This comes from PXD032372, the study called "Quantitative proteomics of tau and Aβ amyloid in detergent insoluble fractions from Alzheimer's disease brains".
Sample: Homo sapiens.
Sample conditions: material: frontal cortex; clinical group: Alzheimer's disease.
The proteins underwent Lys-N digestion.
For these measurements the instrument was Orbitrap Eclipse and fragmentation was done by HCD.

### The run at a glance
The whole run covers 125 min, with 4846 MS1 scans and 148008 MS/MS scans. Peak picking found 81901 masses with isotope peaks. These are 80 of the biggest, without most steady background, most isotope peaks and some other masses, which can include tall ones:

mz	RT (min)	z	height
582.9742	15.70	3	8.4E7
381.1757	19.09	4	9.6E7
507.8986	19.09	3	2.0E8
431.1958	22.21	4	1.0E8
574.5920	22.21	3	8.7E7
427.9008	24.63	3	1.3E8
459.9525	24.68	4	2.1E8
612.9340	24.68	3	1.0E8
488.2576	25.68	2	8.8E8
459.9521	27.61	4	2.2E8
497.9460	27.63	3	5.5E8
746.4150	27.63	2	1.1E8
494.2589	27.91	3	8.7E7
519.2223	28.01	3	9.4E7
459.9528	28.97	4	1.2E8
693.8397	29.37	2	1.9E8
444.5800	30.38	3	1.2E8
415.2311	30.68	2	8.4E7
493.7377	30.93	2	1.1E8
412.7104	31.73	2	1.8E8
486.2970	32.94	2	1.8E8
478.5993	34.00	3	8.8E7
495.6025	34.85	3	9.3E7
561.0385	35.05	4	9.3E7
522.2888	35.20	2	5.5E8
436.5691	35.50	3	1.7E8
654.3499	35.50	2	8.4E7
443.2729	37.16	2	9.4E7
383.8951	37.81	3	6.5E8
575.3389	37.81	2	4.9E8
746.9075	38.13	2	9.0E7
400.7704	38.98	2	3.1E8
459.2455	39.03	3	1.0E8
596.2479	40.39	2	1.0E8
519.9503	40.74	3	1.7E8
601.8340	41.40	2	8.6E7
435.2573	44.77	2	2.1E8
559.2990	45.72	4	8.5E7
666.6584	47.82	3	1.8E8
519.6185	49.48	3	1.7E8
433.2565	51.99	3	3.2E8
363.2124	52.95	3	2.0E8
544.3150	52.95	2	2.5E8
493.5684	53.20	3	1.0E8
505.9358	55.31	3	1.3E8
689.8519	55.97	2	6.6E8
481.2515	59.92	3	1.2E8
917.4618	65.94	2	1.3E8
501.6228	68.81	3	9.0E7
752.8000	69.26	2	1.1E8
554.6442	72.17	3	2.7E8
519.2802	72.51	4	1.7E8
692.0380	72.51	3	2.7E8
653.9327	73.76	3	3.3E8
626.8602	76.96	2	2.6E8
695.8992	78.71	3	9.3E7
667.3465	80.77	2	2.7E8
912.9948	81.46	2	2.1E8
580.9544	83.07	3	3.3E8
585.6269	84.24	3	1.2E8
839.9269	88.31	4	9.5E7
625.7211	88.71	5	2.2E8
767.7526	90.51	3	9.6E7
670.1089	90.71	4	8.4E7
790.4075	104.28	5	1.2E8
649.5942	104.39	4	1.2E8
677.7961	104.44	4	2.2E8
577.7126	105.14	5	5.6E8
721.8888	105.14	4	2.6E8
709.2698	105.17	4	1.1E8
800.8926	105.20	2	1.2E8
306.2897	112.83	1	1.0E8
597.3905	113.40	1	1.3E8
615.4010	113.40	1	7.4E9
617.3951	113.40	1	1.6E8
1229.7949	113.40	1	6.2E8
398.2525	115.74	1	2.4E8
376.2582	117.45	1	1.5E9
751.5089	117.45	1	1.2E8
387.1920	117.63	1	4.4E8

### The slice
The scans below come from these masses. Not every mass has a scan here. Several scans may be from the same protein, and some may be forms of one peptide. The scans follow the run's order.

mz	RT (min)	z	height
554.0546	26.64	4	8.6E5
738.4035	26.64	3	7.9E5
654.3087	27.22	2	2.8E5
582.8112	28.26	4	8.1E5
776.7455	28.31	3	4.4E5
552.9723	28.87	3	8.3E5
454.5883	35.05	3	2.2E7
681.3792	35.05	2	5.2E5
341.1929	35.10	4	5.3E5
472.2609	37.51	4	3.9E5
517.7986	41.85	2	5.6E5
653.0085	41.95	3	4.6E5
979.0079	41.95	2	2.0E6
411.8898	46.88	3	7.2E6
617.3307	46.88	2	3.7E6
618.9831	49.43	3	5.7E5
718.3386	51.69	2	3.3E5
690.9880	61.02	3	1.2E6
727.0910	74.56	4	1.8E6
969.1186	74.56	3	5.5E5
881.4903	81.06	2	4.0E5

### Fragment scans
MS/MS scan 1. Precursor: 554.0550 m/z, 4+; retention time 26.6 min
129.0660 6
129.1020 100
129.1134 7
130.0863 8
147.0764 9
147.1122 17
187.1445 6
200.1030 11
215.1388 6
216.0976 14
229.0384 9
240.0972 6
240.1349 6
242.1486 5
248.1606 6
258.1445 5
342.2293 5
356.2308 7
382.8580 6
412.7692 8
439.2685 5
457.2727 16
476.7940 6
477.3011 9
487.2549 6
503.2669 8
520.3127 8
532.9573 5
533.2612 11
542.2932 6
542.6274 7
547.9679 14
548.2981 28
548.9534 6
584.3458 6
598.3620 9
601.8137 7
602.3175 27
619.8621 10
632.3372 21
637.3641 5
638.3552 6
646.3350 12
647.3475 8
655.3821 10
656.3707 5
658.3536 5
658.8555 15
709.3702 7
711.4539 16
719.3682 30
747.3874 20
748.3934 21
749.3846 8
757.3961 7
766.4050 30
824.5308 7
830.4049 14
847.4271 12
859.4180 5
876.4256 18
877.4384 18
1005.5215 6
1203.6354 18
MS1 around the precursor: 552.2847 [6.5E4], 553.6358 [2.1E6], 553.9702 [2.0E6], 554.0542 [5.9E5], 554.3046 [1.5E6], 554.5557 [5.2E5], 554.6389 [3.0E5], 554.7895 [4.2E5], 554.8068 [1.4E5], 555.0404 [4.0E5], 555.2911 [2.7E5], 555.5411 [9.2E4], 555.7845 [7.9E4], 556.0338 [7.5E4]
Rank 1: KKAAAQLLQSQAQQSGAQQTK (confidence 99%)
Matched peaks:
129.1020: b2(2+)
130.0863: y1-NH3
147.1122: y1
216.0976: int SGA
248.1606: y2
356.2308: b7(2+)
412.7692: b8(2+)
476.7940: b9(2+)
487.2549: y4-NH3
520.3127: b10(2+)
584.3458: b11(2+)
598.3620: b6
619.8621: b12(2+)
632.3372: y6
711.4539: b7
719.3682: y7
824.5308: b8
830.4049: y8-NH3
847.4271: y8

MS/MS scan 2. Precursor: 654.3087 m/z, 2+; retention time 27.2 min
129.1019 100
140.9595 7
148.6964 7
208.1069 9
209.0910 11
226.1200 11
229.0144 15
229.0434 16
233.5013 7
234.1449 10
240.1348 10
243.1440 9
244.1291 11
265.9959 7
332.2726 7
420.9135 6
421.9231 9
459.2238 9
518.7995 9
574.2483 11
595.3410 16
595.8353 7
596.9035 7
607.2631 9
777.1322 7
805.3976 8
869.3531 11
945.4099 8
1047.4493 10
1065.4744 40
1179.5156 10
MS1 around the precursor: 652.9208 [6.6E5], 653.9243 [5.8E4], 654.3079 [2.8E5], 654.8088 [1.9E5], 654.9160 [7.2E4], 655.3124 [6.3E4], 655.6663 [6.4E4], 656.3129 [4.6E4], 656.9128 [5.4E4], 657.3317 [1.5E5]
Rank 1: KNPVFDDEEKS (confidence 99%)
Matched peaks:
226.1200: b2-NH3
234.1449: y2
243.1440: b2
459.2238: int PVFD
574.2483: int PVFDD
607.2631: y5
869.3531: y7
1065.4744: y9
1179.5156: y10

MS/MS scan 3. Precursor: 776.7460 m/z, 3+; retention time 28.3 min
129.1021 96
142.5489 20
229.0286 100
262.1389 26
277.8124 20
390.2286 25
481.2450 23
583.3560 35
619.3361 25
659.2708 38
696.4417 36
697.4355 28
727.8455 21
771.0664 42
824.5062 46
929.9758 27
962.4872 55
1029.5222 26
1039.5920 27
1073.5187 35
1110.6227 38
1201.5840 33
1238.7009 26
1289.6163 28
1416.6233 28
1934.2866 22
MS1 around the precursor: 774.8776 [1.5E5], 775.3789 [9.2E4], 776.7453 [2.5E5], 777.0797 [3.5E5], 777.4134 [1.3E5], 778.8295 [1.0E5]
Rank 1: KAAAQLLQSQAQQSGAQQTKKD (confidence 99%)
Matched peaks:
262.1389: y2
390.2286: y3
583.3560: b6
619.3361: y5
696.4417: b7
771.0664: precursor-NH3(3+)
824.5062: b8
929.9758: y17(2+)
962.4872: y9
1029.5222: y19(2+)
1039.5920: b10
1073.5187: y10-NH3
1110.6227: b11
1201.5840: y11-NH3
1238.7009: b12

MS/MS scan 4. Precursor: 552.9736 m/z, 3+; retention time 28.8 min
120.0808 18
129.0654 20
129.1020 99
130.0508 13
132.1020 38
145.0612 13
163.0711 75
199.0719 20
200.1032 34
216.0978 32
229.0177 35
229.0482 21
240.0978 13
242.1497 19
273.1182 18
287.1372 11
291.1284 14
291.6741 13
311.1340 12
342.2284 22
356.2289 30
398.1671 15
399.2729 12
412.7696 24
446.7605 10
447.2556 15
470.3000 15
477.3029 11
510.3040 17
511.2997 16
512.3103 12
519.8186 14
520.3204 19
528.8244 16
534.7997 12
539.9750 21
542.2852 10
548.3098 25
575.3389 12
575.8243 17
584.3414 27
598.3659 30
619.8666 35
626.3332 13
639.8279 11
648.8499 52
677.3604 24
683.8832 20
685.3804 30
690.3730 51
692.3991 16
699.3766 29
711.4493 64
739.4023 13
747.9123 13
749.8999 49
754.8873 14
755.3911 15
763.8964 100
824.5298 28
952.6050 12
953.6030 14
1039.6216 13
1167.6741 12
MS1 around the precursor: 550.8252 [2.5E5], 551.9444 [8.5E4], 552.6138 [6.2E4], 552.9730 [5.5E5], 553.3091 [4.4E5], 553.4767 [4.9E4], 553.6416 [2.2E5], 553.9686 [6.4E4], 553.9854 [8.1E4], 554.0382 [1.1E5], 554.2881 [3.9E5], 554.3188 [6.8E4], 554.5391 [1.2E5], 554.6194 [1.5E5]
Against scan 1, the neutral mass is about 556.29 Da lighter. The peaks in common include scan 1's b6, b7, b7(2+), b8, b8(2+), b10(2+), b11(2+) and b12(2+). Moved by the same mass: that scan's y7 to 163.0711 (y2 here), y8 to 291.1284 (y3 here).
Rank 1: KKAAAQLLQSQAQQSG (confidence 99%)
Matched peaks:
129.1020: b2(2+)
145.0612: y2-H2O
163.0711: y2
273.1182: y3-H2O
291.1284: y3
356.2289: b7(2+)
399.2729: b4
412.7696: b8(2+)
470.3000: b5
520.3204: b10(2+)
575.3389: b11-H2O(2+)
575.8243: b11-NH3(2+)
584.3414: b11(2+)
598.3659: b6
619.8666: b12(2+)
683.8832: b13(2+)
711.4493: b7
739.4023: b14-NH3(2+)
747.9123: b14(2+)
824.5298: b8
952.6050: b9
953.6030: b9 13C
1039.6216: b10
1167.6741: b11

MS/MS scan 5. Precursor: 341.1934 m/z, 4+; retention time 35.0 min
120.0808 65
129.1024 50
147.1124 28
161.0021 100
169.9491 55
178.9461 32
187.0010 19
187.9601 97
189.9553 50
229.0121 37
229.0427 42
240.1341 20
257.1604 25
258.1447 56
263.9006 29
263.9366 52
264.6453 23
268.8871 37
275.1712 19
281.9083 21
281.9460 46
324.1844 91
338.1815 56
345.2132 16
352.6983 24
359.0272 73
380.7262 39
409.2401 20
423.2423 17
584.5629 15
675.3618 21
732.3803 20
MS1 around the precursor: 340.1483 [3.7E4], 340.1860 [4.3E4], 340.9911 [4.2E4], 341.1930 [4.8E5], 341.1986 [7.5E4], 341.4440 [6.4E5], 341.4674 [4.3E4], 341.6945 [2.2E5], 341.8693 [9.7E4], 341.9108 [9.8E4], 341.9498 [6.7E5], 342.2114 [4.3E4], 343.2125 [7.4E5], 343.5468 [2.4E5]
Rank 1: KRNEFLGELQK (confidence 98%)
Matched peaks:
120.0808: imm. F
129.1024: y1-H2O
147.1124: y1
257.1604: y2-H2O
258.1447: y2-NH3
264.6453: b4(2+)
275.1712: y2
338.1815: b5(2+)
423.2423: b7(2+)
675.3618: b5

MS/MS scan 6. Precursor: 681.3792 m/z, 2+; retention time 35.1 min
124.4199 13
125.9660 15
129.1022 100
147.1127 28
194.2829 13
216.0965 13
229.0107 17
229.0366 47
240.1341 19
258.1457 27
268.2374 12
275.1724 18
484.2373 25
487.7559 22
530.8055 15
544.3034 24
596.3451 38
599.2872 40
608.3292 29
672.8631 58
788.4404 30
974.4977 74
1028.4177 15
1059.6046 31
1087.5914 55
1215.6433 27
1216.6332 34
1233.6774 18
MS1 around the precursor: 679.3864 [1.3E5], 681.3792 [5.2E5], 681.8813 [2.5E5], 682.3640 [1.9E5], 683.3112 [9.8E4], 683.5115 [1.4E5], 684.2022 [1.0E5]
Rank 1: KRNEFLGELQK (confidence 99%)
Matched peaks:
129.1022: y1-H2O
147.1127: y1
258.1457: y2-NH3
275.1724: y2
487.7559: b8(2+)
544.3034: b9(2+)
608.3292: b10(2+)
672.8631: precursor-NH3(2+)
788.4404: b6
974.4977: b8
1087.5914: b9
1215.6433: b10
1216.6332: y10-NH3
1233.6774: y10

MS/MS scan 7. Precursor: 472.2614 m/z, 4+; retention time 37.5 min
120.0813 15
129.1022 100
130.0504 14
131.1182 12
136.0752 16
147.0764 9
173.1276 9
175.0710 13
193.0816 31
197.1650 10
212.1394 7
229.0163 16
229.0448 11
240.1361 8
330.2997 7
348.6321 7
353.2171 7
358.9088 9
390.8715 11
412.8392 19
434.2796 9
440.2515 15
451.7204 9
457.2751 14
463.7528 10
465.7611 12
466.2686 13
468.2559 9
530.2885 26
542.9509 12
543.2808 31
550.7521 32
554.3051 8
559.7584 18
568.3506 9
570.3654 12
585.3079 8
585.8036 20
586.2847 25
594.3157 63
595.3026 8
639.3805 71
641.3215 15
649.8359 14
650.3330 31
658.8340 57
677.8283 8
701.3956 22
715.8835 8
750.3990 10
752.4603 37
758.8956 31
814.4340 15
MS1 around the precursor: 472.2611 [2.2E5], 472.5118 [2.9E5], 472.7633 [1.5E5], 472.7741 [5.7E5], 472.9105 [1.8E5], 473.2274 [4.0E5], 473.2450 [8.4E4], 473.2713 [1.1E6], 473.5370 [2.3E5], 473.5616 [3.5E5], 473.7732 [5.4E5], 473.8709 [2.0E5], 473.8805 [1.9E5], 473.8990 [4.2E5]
Rank 1: KLQSLEQEKGRWRVE (confidence 90%)
Matched peaks:
130.0504: y1-H2O
353.2171: b3-NH3
440.2515: b4-NH3
457.2751: b4
465.7611: y7(2+)
530.2885: y8(2+)
570.3654: b5
585.3079: y9-H2O(2+)
585.8036: y9-NH3(2+)
594.3157: y9(2+)
649.8359: y10-H2O(2+)
650.3330: y10-NH3(2+)
658.8340: y10(2+)
758.8956: y12(2+)

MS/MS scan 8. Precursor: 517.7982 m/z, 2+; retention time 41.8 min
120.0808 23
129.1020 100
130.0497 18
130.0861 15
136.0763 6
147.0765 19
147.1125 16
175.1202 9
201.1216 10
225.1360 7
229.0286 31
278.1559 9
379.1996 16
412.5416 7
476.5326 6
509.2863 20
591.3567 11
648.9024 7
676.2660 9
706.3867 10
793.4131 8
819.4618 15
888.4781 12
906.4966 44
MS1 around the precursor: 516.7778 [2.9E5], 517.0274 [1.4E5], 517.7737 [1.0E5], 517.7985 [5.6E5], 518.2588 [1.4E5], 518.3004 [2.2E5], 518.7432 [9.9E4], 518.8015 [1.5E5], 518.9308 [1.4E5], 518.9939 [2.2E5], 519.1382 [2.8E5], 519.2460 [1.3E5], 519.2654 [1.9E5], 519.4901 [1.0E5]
Rank 1: KSLDLVTMK (confidence 99%)
Matched peaks:
129.1020: y1-H2O
130.0861: y1-NH3
147.1125: y1
278.1559: y2
379.1996: y3
509.2863: precursor-NH3(2+)
591.3567: y5
706.3867: y6
819.4618: y7
888.4781: b8
906.4966: y8

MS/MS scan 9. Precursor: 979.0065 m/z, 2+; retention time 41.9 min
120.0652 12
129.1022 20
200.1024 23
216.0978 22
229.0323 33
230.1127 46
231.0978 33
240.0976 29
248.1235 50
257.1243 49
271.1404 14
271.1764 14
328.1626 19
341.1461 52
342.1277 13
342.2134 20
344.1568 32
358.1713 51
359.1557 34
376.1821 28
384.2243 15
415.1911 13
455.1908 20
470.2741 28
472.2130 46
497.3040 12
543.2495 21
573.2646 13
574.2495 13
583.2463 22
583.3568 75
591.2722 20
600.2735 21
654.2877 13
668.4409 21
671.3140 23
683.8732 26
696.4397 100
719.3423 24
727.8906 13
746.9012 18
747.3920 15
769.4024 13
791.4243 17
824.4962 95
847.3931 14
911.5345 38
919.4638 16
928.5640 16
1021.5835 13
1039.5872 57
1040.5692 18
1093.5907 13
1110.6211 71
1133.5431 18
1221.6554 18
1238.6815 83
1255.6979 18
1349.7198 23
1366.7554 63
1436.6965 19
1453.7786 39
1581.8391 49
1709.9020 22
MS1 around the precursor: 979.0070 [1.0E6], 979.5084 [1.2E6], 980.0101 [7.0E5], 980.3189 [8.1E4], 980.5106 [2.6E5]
Against scan 3, this peptide measures about 371.22 Da lighter. Recurring here: that scan's b6, b7, b8, b10, b11 and b12. Shifted by that mass: that scan's y5 to 248.1235 (y2 here), y9 to 591.2722 (y6 here).
Rank 1: KAAAQLLQSQAQQSGAQQT (confidence 99%)
Matched peaks:
120.0652: y1
200.1024: int AQ
216.0978: int QS
230.1127: y2-H2O
231.0978: y2-NH3
248.1235: y2
257.1243: int QQ
271.1404: int AAQ
271.1764: b3
328.1626: int QAQ
342.2134: b4
344.1568: int QSQ
358.1713: y3-H2O
359.1557: y3-NH3
376.1821: y3
384.2243: int AAQL
415.1911: int QSQA
470.2741: b5
573.2646: y6-H2O
574.2495: y6-NH3
583.3568: b6
591.2722: y6
668.4409: a7
683.8732: b13(2+)
696.4397: b7
719.3423: y7
746.9012: b15-H2O(2+)
747.3920: b15-NH3(2+)
791.4243: b16(2+)
824.4962: b8
847.3931: y8
911.5345: b9
919.4638: b18(2+)
1021.5835: b10-H2O
1039.5872: b10
1093.5907: b11-NH3
1110.6211: b11
1221.6554: b12-NH3
1238.6815: b12
1349.7198: b13-NH3
1366.7554: b13
1453.7786: b14
1581.8391: b16
1709.9020: b17

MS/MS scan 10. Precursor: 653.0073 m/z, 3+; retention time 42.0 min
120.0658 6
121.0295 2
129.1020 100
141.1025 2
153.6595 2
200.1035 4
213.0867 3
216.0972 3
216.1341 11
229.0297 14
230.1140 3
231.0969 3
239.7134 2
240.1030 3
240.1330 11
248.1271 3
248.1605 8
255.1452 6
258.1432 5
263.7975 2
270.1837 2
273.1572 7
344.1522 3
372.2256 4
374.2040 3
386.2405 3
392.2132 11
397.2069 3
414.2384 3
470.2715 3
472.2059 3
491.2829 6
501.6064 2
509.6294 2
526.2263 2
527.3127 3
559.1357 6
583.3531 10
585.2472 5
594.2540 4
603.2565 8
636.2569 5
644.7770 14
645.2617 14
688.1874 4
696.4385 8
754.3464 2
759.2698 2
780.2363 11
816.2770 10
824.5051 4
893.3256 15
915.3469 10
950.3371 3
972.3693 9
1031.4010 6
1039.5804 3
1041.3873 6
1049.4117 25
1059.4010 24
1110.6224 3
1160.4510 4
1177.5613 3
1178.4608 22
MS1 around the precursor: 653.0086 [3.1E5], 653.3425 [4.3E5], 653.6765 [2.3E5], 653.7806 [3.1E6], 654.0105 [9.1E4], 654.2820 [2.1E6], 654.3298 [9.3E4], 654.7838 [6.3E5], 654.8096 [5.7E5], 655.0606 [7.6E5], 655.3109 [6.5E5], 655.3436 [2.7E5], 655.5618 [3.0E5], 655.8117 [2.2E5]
The same neutral mass as scan 9, at another charge and at about the same time. Shared peaks include scan 9's b5, b6, b7, b8, b10, b11, y1 and y2.
Rank 1: KAAAQLLQSQAQQSGAQQT (confidence 90%)
Matched peaks:
120.0658: y1
230.1140: y2-H2O
231.0969: y2-NH3
248.1271: y2
470.2715: b5
583.3531: b6
696.4385: b7
824.5051: b8
1039.5804: b10
1110.6224: b11

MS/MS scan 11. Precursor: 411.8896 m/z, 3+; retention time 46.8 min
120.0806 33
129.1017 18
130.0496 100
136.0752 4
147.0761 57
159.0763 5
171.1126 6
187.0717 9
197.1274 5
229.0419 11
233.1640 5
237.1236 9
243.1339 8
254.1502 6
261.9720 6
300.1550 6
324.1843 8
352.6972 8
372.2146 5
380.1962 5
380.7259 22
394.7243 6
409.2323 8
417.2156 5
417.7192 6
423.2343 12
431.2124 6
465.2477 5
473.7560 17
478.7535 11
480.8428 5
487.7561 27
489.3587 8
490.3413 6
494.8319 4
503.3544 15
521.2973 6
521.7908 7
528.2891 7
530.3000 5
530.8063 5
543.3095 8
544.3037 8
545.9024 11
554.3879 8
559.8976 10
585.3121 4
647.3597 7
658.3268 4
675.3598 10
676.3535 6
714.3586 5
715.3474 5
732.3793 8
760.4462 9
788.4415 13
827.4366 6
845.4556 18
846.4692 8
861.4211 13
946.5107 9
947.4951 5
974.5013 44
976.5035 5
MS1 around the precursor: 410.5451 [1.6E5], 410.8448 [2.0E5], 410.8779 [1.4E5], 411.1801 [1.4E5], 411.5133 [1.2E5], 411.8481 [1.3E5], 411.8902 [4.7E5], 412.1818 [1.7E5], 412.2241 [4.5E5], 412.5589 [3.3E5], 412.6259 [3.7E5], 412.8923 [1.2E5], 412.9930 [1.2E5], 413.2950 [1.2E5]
Compared with scan 6, the neutral mass is about 128.10 Da lighter. Shared peaks include that scan's b6, b8, b8(2+) and b9(2+). Moved by the same mass: scan 6's y2 to 147.0761 (y1 here).
Rank 1: KRNEFLGELQ (confidence 99%)
Matched peaks:
120.0806: imm. F
130.0496: y1-NH3
147.0761: y1
159.0763: int GE-CO
171.1126: int LG
187.0717: int GE
243.1339: y2-NH3
300.1550: int LGE
394.7243: b6(2+)
423.2343: b7(2+)
478.7535: b8-H2O(2+)
487.7561: b8(2+)
528.2891: b4
544.3037: b9(2+)
647.3597: a5
658.3268: b5-NH3
675.3598: b5
760.4462: a6
788.4415: b6
845.4556: b7
946.5107: a8
974.5013: b8

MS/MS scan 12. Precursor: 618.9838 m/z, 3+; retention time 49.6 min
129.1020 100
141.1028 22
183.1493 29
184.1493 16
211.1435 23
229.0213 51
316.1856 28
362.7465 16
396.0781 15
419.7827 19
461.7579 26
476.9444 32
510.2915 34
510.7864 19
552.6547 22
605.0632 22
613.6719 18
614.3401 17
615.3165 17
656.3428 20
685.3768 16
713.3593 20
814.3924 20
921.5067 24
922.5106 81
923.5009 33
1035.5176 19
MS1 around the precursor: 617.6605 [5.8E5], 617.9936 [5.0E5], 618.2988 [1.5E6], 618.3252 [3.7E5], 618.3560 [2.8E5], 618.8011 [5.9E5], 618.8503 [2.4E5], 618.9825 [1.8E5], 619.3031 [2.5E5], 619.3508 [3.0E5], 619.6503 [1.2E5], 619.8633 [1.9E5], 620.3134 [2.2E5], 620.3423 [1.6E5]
Rank 1: none found

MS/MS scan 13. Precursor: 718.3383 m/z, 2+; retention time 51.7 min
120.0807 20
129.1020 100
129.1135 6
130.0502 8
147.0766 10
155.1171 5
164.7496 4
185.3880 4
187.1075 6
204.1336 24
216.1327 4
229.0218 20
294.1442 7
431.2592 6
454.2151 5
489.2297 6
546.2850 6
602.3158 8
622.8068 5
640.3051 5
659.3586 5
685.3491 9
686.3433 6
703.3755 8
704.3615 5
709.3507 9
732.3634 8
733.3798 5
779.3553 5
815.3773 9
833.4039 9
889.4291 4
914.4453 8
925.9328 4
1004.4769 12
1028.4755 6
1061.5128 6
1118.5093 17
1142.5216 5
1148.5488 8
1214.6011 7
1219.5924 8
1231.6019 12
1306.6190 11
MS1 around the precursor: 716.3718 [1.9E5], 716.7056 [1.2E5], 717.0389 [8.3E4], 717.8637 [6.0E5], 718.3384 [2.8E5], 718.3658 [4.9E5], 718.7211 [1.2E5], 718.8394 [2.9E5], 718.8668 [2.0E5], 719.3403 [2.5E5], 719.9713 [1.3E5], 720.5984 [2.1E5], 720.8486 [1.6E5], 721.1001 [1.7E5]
Rank 1: KE(+57.02)LEEEVNNFQ (confidence 25%) or KELEE(+57.02)EVNNFQ (confidence 20%) or KELE(+57.02)EEVNNFQ (confidence 20%) or another sequence or form (confidence 35%)
Matched peaks for the leading candidate:
120.0807: imm. F
130.0502: y1-NH3
147.0766: y1
294.1442: y2
686.3433: b5
815.3773: b6
914.4453: b7
1028.4755: b8
1142.5216: b9

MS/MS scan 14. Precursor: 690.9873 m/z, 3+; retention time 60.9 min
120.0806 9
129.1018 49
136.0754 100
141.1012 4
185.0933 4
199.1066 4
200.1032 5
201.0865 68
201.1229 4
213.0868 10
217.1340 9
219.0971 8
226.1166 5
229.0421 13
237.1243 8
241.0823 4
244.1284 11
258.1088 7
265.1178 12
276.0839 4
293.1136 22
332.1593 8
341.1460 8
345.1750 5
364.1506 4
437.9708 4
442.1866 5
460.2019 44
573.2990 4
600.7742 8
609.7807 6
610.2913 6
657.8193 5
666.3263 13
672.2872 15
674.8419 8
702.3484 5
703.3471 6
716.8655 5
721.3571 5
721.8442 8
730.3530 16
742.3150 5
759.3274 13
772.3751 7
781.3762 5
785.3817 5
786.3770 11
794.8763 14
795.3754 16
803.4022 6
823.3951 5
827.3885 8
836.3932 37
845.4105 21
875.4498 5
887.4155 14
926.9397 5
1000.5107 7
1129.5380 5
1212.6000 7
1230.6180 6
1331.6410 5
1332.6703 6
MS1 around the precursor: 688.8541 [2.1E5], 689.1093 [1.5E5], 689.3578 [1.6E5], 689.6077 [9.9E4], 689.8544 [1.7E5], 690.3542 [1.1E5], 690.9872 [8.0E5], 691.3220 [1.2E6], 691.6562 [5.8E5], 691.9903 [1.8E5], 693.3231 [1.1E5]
Rank 1: KDTDPDSKPFSLQETYEA (confidence 99%)
Matched peaks:
120.0806: imm. F
136.0754: imm. Y
185.0933: int DP-CO
201.0865: y2-H2O
201.1229: int SL
213.0868: int DP
219.0971: y2
226.1166: b2-H2O
237.1243: int TY-CO
244.1284: b2
258.1088: int QE
265.1178: int TY
293.1136: int YE
332.1593: int PFS
345.1750: b3
364.1506: y3-H2O
442.1866: b4-H2O
460.2019: b4
573.2990: int PFSLQ
600.7742: b11-H2O(2+)
609.7807: b11(2+)
657.8193: b12-NH3(2+)
666.3263: b12(2+)
672.2872: b6
702.3484: int PFSLQE
721.3571: b13-H2O(2+)
721.8442: b13-NH3(2+)
730.3530: b13(2+)
759.3274: b7
786.3770: b14-NH3(2+)
794.8763: b14(2+)
795.3754: b14(2+) 13C
836.3932: b15-H2O(2+)
845.4105: b15(2+)
887.4155: b8
926.9397: b16(2+)
1331.6410: b12

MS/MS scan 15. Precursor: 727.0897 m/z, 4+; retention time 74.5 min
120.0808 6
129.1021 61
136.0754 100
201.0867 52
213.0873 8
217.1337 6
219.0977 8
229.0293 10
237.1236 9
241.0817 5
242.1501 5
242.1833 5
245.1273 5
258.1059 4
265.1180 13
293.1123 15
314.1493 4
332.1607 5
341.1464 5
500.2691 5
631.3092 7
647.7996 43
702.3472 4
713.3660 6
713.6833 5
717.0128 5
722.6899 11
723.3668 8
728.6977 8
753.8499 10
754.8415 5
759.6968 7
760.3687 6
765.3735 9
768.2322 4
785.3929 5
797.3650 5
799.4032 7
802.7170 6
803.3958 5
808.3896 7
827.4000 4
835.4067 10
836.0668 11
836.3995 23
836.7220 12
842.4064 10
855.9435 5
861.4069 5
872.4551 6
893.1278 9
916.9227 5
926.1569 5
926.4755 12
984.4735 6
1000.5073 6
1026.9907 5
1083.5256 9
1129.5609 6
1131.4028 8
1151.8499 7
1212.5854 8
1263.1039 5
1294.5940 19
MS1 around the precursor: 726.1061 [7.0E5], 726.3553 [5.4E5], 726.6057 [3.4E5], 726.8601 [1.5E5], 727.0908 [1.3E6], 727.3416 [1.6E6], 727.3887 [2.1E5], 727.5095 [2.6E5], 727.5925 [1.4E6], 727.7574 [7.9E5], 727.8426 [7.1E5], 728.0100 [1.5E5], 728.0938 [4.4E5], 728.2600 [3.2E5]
Relative to scan 14, this peptide measures about 834.39 Da heavier. Recurring here: that scan's y2. Shifted by that mass, divided by the ion's charge: scan 14's b4 to 1294.5940 (b11 here), b11(2+) to 1026.9907 (b18(2+) here), b12(2+) to 1083.5256 (b19(2+) here).
Rank 1: KLEEMGFKDTDPDSKPFSLQETYEA (confidence 99%)
Matched peaks:
120.0808: imm. F
136.0754: imm. Y
201.0867: y2-H2O
213.0873: int DP
217.1337: int PF-CO
219.0977: y2
237.1236: int TY-CO
242.1501: int LQ
242.1833: b2
245.1273: int PF
265.1180: int TY
293.1123: int YE
314.1493: int PFS-H2O
332.1607: int PFS
500.2691: b4
631.3092: b5
647.7996: b11(2+)
702.3472: int PFSLQE
722.6899: b19(3+)
753.8499: b13(2+)
765.3735: b20(3+)
797.3650: b14(2+)
808.3896: b21(3+)
835.4067: b7
861.4069: b15(2+)
1026.9907: b18(2+)
1083.5256: b19(2+)
1294.5940: b11

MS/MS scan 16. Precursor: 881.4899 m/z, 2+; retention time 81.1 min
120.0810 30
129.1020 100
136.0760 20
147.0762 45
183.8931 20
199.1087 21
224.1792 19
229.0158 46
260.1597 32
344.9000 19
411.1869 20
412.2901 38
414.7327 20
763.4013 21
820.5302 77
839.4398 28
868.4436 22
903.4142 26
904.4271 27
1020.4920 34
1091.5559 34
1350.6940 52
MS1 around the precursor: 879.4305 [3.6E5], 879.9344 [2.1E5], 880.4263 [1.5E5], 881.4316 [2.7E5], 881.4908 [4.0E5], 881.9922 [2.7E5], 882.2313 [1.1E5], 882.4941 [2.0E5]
Rank 1: KLGLPPLTPEQQEALQ (confidence 90%)
Matched peaks:
147.0762: y1
224.1792: b2-H2O
260.1597: y2
412.2901: b4
820.5302: b8
1350.6940: y12

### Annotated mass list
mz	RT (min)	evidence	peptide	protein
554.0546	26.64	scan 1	KKAAAQLLQSQAQQSGAQQTK	SEPTIN11
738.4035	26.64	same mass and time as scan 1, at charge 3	KKAAAQLLQSQAQQSGAQQTK	SEPTIN11
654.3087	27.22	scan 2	KNPVFDDEEKS	GGA3
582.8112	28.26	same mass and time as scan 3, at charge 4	KAAAQLLQSQAQQSGAQQTKKD	SEPTIN11
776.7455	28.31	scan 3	KAAAQLLQSQAQQSGAQQTKKD	SEPTIN11
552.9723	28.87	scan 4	KKAAAQLLQSQAQQSG	SEPTIN11
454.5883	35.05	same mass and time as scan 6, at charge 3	KRNEFLGELQK	SEPTIN11 (or a close relative)
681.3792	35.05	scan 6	KRNEFLGELQK	SEPTIN11 (or a close relative)
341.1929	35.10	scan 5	KRNEFLGELQK	SEPTIN11 (or a close relative)
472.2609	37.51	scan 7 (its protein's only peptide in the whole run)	KLQSLEQEKGRWRVE	PPP1R9B (rests on one peptide)
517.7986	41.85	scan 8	KSLDLVTMK	SEPTIN11 (or a close relative)
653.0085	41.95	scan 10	KAAAQLLQSQAQQSGAQQT	SEPTIN11
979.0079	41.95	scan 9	KAAAQLLQSQAQQSGAQQT	SEPTIN11
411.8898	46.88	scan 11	KRNEFLGELQ	SEPTIN11 (or a close relative)
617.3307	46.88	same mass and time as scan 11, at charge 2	KRNEFLGELQ	SEPTIN11 (or a close relative)
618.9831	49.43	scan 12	unknown	-
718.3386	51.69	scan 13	KE(+57.02)LEEEVNNFQ (only a guess)	SEPTIN11, if the peptide is right
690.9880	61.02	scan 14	KDTDPDSKPFSLQETYEA	SEPTIN11 (or a close relative)
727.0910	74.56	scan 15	KLEEMGFKDTDPDSKPFSLQETYEA	SEPTIN11 (or a close relative)
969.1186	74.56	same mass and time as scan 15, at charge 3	KLEEMGFKDTDPDSKPFSLQETYEA	SEPTIN11 (or a close relative)
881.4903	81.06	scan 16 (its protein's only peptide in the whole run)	KLGLPPLTPEQQEALQ	PUF60 (rests on one peptide)

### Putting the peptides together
- Scans 1, 3, 4, 5, 6, 8, 9, 10, 11, 14 and 15: 9 peptides of Septin-11 (SEPTIN11, Q9NVA2). These scans cover residues 162-170, 301-336 and 398-420 of its 429 residues. 5 of the peptides could also come from a close relative. Scan 13 may belong here too.